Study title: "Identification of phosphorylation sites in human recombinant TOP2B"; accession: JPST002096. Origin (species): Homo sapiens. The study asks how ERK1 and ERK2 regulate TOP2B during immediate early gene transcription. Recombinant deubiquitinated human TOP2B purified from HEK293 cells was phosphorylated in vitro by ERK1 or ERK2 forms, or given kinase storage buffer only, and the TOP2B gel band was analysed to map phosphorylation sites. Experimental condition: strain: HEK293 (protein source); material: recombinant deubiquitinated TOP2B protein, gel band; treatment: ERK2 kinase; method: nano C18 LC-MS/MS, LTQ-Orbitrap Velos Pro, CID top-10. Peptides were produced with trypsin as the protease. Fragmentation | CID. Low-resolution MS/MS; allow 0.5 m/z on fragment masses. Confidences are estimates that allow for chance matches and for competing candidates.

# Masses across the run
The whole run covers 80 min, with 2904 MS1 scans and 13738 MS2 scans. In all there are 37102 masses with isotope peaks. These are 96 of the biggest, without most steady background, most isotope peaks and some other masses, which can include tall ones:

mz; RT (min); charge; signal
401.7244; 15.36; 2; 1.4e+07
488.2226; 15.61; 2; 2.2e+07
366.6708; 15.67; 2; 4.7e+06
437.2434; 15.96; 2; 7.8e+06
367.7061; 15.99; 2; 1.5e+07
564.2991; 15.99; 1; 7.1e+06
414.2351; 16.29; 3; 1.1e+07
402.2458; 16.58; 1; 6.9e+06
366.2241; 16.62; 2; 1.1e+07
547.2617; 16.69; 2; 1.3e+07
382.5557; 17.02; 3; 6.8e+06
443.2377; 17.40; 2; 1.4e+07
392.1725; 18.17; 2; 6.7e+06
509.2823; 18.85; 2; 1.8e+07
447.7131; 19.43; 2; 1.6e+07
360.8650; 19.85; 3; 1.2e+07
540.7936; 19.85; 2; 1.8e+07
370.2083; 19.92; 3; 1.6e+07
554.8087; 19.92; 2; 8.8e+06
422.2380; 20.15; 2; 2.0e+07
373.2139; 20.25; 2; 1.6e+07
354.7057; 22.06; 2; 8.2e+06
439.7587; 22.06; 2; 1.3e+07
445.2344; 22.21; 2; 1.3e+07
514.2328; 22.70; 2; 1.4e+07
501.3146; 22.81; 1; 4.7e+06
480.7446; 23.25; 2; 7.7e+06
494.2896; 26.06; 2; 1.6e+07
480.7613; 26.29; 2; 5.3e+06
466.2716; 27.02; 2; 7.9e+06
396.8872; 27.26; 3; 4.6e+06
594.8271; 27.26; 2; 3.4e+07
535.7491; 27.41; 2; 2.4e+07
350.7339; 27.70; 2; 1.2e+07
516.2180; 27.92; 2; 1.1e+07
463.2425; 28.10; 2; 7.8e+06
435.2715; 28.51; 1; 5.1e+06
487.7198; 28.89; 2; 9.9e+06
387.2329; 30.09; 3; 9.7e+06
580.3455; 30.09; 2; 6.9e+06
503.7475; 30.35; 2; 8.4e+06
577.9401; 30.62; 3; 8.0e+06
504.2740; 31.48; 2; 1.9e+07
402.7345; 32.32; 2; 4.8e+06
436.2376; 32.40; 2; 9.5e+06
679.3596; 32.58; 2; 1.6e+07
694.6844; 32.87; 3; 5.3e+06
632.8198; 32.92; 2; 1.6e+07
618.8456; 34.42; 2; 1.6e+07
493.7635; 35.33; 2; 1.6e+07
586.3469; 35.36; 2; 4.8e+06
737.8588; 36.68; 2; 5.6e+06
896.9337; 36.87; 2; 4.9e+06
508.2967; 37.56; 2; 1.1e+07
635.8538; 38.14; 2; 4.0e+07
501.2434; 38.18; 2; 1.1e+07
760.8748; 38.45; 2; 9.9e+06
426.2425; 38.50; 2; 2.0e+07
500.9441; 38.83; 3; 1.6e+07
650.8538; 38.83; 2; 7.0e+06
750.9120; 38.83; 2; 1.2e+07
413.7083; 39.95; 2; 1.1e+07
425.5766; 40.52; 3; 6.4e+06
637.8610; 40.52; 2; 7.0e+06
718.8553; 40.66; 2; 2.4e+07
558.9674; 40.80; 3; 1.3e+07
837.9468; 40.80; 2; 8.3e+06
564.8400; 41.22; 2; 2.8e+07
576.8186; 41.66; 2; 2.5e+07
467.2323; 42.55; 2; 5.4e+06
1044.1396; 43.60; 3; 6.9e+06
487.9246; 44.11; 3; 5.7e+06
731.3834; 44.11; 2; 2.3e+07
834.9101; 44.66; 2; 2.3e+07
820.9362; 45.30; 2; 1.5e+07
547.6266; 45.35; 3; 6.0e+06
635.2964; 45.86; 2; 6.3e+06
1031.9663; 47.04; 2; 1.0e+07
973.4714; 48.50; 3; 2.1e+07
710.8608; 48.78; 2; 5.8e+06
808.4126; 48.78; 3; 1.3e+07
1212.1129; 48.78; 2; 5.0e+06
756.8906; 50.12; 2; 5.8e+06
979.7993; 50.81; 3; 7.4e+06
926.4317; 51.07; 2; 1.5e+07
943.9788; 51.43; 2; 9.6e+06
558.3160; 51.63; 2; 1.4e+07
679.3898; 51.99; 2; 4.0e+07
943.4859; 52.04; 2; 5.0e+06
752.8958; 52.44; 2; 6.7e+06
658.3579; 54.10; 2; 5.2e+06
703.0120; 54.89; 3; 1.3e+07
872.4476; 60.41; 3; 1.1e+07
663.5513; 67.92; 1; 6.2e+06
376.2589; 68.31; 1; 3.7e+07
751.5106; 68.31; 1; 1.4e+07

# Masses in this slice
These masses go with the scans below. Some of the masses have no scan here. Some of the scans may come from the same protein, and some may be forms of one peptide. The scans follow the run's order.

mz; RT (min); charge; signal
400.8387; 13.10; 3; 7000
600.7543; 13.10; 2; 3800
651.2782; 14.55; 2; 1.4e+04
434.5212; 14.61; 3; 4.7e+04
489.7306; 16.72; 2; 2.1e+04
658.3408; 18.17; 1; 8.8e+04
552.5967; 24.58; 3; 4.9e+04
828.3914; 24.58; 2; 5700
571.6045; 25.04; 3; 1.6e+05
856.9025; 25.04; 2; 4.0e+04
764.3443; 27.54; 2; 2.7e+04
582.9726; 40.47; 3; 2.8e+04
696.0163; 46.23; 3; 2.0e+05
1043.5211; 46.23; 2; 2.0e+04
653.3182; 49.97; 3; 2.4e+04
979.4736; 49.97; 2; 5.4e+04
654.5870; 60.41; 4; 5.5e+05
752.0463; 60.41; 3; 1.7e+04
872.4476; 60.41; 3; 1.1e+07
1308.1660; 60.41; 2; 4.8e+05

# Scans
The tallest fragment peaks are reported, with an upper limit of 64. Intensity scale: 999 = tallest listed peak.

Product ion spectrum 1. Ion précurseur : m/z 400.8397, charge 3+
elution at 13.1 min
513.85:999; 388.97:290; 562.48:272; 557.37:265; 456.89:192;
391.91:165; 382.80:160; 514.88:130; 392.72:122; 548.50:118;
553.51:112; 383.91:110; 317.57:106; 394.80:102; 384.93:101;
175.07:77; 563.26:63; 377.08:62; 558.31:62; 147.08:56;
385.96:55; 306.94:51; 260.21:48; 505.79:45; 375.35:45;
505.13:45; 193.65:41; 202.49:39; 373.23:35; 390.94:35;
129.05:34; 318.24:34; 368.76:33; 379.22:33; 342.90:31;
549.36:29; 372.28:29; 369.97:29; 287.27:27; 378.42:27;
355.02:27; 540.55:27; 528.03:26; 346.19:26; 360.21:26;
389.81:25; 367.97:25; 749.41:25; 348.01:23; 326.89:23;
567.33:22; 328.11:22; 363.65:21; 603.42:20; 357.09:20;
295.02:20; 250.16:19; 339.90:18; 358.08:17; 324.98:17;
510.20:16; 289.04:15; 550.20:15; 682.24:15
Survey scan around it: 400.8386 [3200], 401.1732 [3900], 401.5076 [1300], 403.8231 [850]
Annotation: 317.57 = y5^2, 749.41 = y6, 375.35 = y6^2, 456.89 = y7^2, 513.85 = y8^2, 557.37 = y9^2, 175.07 = b2, 567.33 = b5, 682.24 = b6, 548.50 = y9-H2O^2, 394.80 = precursor-H2O^3
Top hit: SSNYDDDEKK (0.99)

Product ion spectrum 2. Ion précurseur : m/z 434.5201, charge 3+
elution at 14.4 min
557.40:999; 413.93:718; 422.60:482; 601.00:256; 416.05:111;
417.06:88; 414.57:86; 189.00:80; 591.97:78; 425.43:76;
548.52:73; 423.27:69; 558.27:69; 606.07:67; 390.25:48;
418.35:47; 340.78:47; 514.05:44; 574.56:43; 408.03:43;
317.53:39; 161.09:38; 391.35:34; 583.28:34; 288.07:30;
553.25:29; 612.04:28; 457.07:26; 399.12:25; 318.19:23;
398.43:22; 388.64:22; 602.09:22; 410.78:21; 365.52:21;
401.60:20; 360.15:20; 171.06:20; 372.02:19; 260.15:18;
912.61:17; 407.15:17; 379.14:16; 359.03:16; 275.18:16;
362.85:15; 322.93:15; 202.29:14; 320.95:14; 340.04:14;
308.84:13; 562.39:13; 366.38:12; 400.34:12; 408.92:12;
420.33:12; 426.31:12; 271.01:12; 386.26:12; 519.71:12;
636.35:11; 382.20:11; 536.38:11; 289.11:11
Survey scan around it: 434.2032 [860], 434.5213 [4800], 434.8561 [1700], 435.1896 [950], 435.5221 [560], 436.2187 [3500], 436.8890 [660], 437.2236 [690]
Annotation: 557.40 = y9^2, 601.00 = y10^2, 189.00 = b2, 390.25 = b4, 553.25 = b5, 161.09 = a2
Top hit: TSSNYDDDEKK (0.99)

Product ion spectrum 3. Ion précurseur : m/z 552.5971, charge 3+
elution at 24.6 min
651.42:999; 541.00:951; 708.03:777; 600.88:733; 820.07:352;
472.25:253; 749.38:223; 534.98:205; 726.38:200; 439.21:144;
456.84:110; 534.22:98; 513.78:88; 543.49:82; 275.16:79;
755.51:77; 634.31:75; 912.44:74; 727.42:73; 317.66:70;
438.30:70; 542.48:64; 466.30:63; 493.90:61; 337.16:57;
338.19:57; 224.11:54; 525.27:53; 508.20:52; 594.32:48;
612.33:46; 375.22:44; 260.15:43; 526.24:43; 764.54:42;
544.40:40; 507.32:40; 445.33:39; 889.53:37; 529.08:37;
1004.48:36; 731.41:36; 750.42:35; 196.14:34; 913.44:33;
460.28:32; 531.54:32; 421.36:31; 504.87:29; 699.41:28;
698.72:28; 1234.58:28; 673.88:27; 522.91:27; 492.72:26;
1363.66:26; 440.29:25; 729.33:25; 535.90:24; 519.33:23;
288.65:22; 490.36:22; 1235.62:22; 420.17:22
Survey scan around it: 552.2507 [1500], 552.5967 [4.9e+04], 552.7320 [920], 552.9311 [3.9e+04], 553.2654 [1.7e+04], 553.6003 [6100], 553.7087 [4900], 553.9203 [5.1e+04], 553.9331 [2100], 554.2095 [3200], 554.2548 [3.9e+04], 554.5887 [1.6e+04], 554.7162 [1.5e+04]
Relative to scan 1, this peptide measures about 455.27 Da heavier. Recurring here: that scan's y5^2, y6, y6^2, y7^2 and y8^2.
Annotation: 275.16 = y2, 519.33 = y4, 260.15 = y4^2, 634.31 = y5, 317.66 = y5^2, 749.38 = y6, 375.22 = y6^2, 912.44 = y7, 456.84 = y7^2, 513.78 = y8^2, 600.88 = y10^2, 651.42 = y11^2, 708.03 = y12^2, 472.25 = y12^3, 764.54 = y13^2, 543.49 = b5, 731.41 = y6-H2O, 224.11 = b2-H2O, 438.30 = b4-H2O, 439.21 = b4-NH3, 525.27 = b5-H2O, 612.33 = b6-H2O, 726.38 = b7-H2O, 889.53 = b8-H2O, 445.33 = b8-H2O^2, 1004.48 = b9-H2O, 1234.58 = b11-H2O, 440.29 = b4-NH3 iso1, 544.40 = b5 iso1, 750.42 = y6 iso1, 913.44 = y7 iso1, 1235.62 = b11-H2O iso1
Top hit: QLLTSSNYDDDEKK (0.99)

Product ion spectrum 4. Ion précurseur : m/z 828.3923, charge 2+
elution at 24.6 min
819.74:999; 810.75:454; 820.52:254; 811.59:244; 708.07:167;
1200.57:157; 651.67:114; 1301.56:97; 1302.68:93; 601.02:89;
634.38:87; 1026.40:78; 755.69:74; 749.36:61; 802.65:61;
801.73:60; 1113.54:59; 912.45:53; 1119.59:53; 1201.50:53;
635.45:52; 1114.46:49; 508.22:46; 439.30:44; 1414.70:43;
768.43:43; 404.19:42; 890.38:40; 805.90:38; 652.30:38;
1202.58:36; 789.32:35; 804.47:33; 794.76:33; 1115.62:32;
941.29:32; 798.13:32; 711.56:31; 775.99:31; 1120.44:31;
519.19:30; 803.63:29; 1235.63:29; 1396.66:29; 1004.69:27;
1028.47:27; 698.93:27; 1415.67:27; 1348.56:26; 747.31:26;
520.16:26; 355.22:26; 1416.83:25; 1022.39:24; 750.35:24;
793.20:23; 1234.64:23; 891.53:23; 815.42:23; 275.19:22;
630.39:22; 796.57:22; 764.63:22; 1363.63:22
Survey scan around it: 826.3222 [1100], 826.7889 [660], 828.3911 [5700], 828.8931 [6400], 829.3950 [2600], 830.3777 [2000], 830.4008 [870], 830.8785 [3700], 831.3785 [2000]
Same neutral mass as scan 3, at another charge and at about the same time. The peaks in common include scan 3's y2, y4, y5, y6, y7, y10^2, y11^2 and y12^2.
Annotation: 275.19 = y2, 404.19 = y3, 519.19 = y4, 634.38 = y5, 749.36 = y6, 912.45 = y7, 1026.40 = y8, 1113.54 = y9, 1200.57 = y10, 601.02 = y10^2, 1301.56 = y11, 651.67 = y11^2, 1414.70 = y12, 708.07 = y12^2, 355.22 = b3, 630.39 = b6, 1022.39 = b9, 1396.66 = y12-H2O, 439.30 = b4-NH3, 890.38 = b8-NH3, 1119.59 = b10-H2O, 1234.64 = b11-H2O, 1235.63 = b11-NH3, 1363.63 = b12-H2O, 819.74 = precursor-H2O^2, 750.35 = y6 iso1, 891.53 = b8-NH3 iso1, 1114.46 = y9 iso1, 1201.50 = y10 iso1, 1302.68 = y11 iso1, 1415.67 = y12 iso1
Top hit: QLLTSSNYDDDEKK (0.99)

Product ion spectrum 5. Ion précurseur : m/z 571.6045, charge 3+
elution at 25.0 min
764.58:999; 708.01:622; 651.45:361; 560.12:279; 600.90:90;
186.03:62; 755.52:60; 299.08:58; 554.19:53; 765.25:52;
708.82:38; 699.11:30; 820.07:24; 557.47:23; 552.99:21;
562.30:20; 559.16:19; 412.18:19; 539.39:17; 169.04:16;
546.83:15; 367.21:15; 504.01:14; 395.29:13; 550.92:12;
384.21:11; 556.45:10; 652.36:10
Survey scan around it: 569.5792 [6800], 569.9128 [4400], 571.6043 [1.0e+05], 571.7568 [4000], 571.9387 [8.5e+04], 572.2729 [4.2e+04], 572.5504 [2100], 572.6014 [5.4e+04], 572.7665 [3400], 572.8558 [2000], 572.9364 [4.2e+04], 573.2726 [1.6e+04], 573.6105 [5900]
Compared with scan 4, this peptide measures about 57.02 Da heavier. Recurring here: scan 4's y10^2, y11^2 and y12^2.
Annotation: 557.47 = y9^2, 600.90 = y10^2, 651.45 = y11^2, 708.01 = y12^2, 764.58 = y13^2, 186.03 = b2, 299.08 = b3, 755.52 = y13-H2O^2
Top hit: GQLLTSSNYDDDEKK (0.90)

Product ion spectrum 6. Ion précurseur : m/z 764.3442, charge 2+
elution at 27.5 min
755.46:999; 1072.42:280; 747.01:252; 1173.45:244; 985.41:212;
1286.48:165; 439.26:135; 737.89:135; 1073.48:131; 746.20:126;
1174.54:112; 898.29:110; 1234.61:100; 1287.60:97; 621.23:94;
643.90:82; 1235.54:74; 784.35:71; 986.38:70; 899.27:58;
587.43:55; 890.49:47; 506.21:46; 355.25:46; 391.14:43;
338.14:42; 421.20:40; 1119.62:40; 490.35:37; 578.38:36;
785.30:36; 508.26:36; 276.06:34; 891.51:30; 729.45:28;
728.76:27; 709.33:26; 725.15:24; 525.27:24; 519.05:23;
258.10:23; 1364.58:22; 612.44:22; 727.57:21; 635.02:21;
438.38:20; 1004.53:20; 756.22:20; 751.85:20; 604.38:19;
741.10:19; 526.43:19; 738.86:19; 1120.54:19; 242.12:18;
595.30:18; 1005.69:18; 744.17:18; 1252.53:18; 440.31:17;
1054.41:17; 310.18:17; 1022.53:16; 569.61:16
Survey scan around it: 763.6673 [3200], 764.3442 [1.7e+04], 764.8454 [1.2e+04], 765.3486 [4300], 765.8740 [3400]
Compared with scan 3, this peptide measures about 128.10 Da lighter. Moved by the same mass, divided by the ion's charge: scan 3's y4 to 391.14 (y3 here), y5 to 506.21 (y4 here), y6 to 621.23 (y5 here), y7 to 784.35 (y6 here), y11^2 to 587.43 (y10^2 here).
Annotation: 276.06 = y2, 391.14 = y3, 506.21 = y4, 621.23 = y5, 784.35 = y6, 898.29 = y7, 985.41 = y8, 1072.42 = y9, 1173.45 = y10, 587.43 = y10^2, 1286.48 = y11, 643.90 = y11^2, 242.12 = b2, 355.25 = b3, 1022.53 = b9, 1252.53 = b11, 258.10 = y2-H2O, 1054.41 = y9-H2O, 338.14 = b3-NH3, 438.38 = b4-H2O, 439.26 = b4-NH3, 525.27 = b5-H2O, 612.44 = b6-H2O, 890.49 = b8-NH3, 1119.62 = b10-H2O, 1234.61 = b11-H2O, 1364.58 = b12-NH3, 755.46 = precursor-H2O^2, 440.31 = b4-NH3 iso1, 785.30 = y6 iso1, 891.51 = b8-NH3 iso1, 899.27 = y7 iso1, 986.38 = y8 iso1, 1073.48 = y9 iso1, 1174.54 = y10 iso1, 1287.60 = y11 iso1
Top hit: QLLTSSNYDDDEK (0.99)

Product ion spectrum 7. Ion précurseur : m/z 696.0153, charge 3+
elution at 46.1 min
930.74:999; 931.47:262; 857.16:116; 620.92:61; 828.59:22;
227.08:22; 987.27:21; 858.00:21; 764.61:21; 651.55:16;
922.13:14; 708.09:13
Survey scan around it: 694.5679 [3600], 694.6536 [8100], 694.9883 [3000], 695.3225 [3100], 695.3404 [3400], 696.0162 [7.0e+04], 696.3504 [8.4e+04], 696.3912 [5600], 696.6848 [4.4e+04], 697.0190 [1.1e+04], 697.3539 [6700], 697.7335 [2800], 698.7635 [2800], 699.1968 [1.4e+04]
Annotation: 764.61 = y13^2, 828.59 = y14^2, 857.16 = y15^2, 930.74 = y16^2, 620.92 = y16^3, 987.27 = y17^2, 227.08 = b2
Top hit: LIFGQLLTSSNYDDDEKK (0.90)

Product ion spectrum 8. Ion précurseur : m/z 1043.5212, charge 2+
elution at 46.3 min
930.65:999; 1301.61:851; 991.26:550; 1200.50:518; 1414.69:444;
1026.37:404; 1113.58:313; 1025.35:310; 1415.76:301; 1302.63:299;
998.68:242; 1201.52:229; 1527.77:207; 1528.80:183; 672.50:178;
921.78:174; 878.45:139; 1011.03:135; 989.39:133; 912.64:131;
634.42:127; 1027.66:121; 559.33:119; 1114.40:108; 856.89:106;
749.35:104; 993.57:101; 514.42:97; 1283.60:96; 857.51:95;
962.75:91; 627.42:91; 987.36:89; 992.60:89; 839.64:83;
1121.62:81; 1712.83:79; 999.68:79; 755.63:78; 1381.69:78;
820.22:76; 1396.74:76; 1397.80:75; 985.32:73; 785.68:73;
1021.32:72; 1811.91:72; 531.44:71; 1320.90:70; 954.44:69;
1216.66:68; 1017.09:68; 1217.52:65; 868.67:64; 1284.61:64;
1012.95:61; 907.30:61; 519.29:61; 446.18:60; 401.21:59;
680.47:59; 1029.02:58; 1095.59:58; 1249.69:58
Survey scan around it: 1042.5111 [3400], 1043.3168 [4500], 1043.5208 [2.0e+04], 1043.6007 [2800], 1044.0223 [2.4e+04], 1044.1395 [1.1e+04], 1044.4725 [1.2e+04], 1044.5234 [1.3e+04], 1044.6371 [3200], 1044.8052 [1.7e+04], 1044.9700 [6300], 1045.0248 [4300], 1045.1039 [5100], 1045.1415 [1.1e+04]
Same neutral mass as scan 7, in a different charge state and at about the same time. The peaks in common include that scan's y15^2, y16^2 and y17^2.
Annotation: 519.29 = y4, 634.42 = y5, 749.35 = y6, 912.64 = y7, 1026.37 = y8, 1113.58 = y9, 1200.50 = y10, 1301.61 = y11, 1414.69 = y12, 1527.77 = y13, 1712.83 = y15, 856.89 = y15^2, 930.65 = y16^2, 987.36 = y17^2, 559.33 = b5, 672.50 = b6, 785.68 = b7, 1811.91 = b16, 1095.59 = y9-H2O, 1283.60 = y11-H2O, 1396.74 = y12-H2O, 755.63 = y13-H2O^2, 921.78 = y16-H2O^2, 868.67 = b8-H2O, 1320.90 = b12-NH3, 531.44 = a5, 1114.40 = y9 iso1, 1201.52 = y10 iso1, 1302.63 = y11 iso1, 1415.76 = y12 iso1, 1528.80 = y13 iso1
Top hit: LIFGQLLTSSNYDDDEKK (0.99)

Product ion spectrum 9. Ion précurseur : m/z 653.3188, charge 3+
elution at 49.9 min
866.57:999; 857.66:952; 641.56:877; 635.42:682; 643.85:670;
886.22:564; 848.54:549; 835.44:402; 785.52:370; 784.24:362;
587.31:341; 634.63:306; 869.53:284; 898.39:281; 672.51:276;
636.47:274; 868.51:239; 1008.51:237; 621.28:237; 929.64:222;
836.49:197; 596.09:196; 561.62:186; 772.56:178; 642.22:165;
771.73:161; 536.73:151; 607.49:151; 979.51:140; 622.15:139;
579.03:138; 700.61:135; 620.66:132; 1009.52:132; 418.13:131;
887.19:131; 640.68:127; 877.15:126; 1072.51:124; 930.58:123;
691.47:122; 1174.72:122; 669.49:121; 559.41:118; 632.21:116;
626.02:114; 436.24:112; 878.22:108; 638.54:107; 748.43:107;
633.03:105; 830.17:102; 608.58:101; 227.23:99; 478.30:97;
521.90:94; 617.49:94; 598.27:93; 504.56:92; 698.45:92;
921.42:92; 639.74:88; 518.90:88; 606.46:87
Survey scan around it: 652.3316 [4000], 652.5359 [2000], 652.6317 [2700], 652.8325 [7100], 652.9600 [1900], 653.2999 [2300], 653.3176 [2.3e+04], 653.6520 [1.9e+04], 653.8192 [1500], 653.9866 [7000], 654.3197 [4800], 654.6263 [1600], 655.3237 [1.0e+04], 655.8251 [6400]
Relative to scan 7, the neutral mass is about 128.09 Da lighter. Recurring here: that scan's b2. Shifted by that mass, divided by the ion's charge: that scan's y13^2 to 700.61 (y12^2 here), y16^2 to 866.57 (y15^2 here).
Annotation: 621.28 = y5, 784.24 = y6, 898.39 = y7, 1072.51 = y9, 536.73 = y9^2, 587.31 = y10^2, 643.85 = y11^2, 700.61 = y12^2, 866.57 = y15^2, 227.23 = b2, 559.41 = b5, 672.51 = b6, 785.52 = b7, 1174.72 = b11, 669.49 = b12^2, 478.30 = b9-H2O^2, 521.90 = b10-H2O^2
Top hit: LIFGQLLTSSNYDDDEK (0.99)

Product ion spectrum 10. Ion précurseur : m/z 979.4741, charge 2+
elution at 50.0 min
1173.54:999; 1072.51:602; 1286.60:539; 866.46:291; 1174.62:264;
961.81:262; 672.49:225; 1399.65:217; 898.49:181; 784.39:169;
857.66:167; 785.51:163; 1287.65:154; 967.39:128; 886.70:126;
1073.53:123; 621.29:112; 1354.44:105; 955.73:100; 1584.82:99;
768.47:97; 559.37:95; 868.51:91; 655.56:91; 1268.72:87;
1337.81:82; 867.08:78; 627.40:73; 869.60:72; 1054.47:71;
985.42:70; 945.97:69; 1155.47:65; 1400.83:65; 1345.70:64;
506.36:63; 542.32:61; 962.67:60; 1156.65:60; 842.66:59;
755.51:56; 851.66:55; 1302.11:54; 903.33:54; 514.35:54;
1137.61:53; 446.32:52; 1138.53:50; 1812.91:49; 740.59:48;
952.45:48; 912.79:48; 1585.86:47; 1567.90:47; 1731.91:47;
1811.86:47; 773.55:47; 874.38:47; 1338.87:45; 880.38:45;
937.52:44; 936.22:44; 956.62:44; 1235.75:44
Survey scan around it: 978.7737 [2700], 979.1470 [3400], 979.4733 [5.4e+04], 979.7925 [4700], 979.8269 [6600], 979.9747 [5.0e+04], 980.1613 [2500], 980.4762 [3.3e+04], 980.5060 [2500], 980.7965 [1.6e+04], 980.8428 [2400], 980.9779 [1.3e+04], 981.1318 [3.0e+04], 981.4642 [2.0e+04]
Same neutral mass as scan 9, in a different charge state and at about the same time. Recurring here: that scan's b5, b6, y5, y6, y7, y9 and y15^2.
Annotation: 506.36 = y4, 621.29 = y5, 784.39 = y6, 898.49 = y7, 985.42 = y8, 1072.51 = y9, 1173.54 = y10, 1286.60 = y11, 1399.65 = y12, 1584.82 = y14, 1731.91 = y15, 866.46 = y15^2, 559.37 = b5, 672.49 = b6, 886.70 = b8, 1337.81 = b12, 1567.90 = b14, 1811.86 = b16, 880.38 = y7-H2O, 967.39 = y8-H2O, 1054.47 = y9-H2O, 1155.47 = y10-H2O, 755.51 = y13-H2O^2, 857.66 = y15-H2O^2, 542.32 = b5-NH3, 655.56 = b6-NH3, 768.47 = b7-NH3, 868.51 = b8-H2O, 955.73 = b9-H2O, 1073.53 = y9 iso1, 1174.62 = y10 iso1, 1287.65 = y11 iso1, 1338.87 = b12 iso1, 1400.83 = y12 iso1, 1585.86 = y14 iso1, 1812.91 = b16 iso1
Top hit: LIFGQLLTSSNYDDDEK (0.99)

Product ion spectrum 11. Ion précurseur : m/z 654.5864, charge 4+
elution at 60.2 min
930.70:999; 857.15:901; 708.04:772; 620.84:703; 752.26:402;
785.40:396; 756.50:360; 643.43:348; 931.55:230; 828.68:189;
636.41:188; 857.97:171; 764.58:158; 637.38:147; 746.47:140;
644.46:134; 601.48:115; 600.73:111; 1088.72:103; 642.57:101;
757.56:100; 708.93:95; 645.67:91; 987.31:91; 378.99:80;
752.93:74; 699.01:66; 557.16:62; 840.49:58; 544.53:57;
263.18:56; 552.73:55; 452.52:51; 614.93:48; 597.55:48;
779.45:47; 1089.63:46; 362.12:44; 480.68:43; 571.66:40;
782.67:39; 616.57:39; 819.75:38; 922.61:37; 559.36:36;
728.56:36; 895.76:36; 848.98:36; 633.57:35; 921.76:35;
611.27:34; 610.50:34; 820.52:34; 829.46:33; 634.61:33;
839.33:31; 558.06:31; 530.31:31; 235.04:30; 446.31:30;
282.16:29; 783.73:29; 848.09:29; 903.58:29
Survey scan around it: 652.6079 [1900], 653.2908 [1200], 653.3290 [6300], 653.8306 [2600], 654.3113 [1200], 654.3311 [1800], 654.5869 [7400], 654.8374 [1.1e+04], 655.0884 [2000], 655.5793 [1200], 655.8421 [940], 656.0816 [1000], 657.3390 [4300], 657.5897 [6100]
Compared with scan 8, this peptide measures about 529.29 Da heavier. The peaks in common include that scan's y15^2, y16^2 and y17^2. Shifted by that mass: scan 8's b5 to 1088.72 (b10 here).
Annotation: 600.73 = y10^2, 708.04 = y12^2, 764.58 = y13^2, 828.68 = y14^2, 857.15 = y15^2, 930.70 = y16^2, 620.84 = y16^3, 987.31 = y17^2, 785.40 = y21^3, 263.18 = b2, 362.12 = b3, 530.31 = b5, 643.43 = b6, 756.50 = b7, 378.99 = b7^2, 903.58 = b8, 1088.72 = b10, 601.48 = b11^2, 642.57 = y11-H2O^2, 752.26 = b14^2 or y20^3, 644.46 = b6 iso1, 757.56 = b7 iso1, 1089.63 = b10 iso1
Top hit: VYVPALIFGQLLTSSNYDDDEKK (0.99)

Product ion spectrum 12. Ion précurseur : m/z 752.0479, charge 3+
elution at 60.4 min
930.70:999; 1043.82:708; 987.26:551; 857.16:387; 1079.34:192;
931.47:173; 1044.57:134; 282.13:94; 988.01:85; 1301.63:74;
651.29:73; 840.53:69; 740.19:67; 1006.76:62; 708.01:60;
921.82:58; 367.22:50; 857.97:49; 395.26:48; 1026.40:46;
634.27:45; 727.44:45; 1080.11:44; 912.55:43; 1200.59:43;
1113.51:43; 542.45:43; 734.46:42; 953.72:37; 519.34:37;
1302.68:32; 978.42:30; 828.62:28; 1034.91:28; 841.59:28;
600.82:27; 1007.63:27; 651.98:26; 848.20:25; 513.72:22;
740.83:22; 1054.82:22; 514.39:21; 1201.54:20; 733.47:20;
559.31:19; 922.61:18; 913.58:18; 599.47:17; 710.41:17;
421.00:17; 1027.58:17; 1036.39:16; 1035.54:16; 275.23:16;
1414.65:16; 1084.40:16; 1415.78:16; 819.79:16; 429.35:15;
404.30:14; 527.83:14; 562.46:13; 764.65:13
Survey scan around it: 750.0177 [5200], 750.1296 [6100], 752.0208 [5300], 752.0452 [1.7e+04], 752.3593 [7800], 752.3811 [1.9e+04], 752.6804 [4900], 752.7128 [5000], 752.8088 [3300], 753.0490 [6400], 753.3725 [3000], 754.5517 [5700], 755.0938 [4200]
Relative to scan 8, this peptide measures about 168.09 Da heavier. Recurring here: that scan's y8, y9, y10, y11, y12, y15^2, y16^2 and y17^2. Shifted by that mass: that scan's b5 to 727.44 (b7 here), b6 to 840.53 (b8 here), b7 to 953.72 (b9 here).
Annotation: 519.34 = y4, 634.27 = y5, 912.55 = y7, 1026.40 = y8, 513.72 = y8^2, 1113.51 = y9, 1200.59 = y10, 600.82 = y10^2, 1301.63 = y11, 651.29 = y11^2, 1414.65 = y12, 708.01 = y12^2, 828.62 = y14^2, 857.16 = y15^2, 930.70 = y16^2, 987.26 = y17^2, 1043.82 = y18^2, 1079.34 = y19^2, 282.13 = b3, 395.26 = b4, 542.45 = b5, 727.44 = b7, 840.53 = b8, 953.72 = b9, 841.59 = b8 iso1, 913.58 = y7 iso1, 1027.58 = y8 iso1, 1201.54 = y10 iso1, 1302.68 = y11 iso1, 1415.78 = y12 iso1
Top hit: PALIFGQLLTSSNYDDDEKK (0.99)

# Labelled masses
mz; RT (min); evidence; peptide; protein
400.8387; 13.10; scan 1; SSNYDDDEKK; TOP2B (or a close relative)
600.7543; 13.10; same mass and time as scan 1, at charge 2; SSNYDDDEKK; TOP2B (or a close relative)
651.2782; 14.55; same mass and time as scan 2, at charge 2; TSSNYDDDEKK; TOP2B (or a close relative)
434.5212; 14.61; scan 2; TSSNYDDDEKK; TOP2B (or a close relative)
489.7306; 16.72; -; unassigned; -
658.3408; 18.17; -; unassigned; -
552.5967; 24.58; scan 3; QLLTSSNYDDDEKK; TOP2B (or a close relative)
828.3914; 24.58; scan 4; QLLTSSNYDDDEKK; TOP2B (or a close relative)
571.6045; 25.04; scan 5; GQLLTSSNYDDDEKK; TOP2B (or a close relative)
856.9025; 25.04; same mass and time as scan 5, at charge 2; GQLLTSSNYDDDEKK; TOP2B (or a close relative)
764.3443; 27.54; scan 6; QLLTSSNYDDDEK; TOP2B (or a close relative)
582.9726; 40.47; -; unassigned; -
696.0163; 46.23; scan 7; LIFGQLLTSSNYDDDEKK; TOP2B (or a close relative)
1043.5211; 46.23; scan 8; LIFGQLLTSSNYDDDEKK; TOP2B (or a close relative)
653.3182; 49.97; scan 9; LIFGQLLTSSNYDDDEK; TOP2B (or a close relative)
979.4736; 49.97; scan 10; LIFGQLLTSSNYDDDEK; TOP2B (or a close relative)
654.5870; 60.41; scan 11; VYVPALIFGQLLTSSNYDDDEKK; TOP2B
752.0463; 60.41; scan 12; PALIFGQLLTSSNYDDDEKK; TOP2B (or a close relative)
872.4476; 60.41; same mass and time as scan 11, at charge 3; VYVPALIFGQLLTSSNYDDDEKK; TOP2B
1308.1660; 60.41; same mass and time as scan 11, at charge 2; VYVPALIFGQLLTSSNYDDDEKK; TOP2B

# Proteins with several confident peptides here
- Scans 1, 2, 3, 4, 5, 6, 7, 8, 9, 10, 11 and 12: 9 peptides of DNA topoisomerase 2-beta (TOP2B, Q02880). These scans cover residues 156-178 of its 1626 residues. 8 of the peptides could also come from a close relative.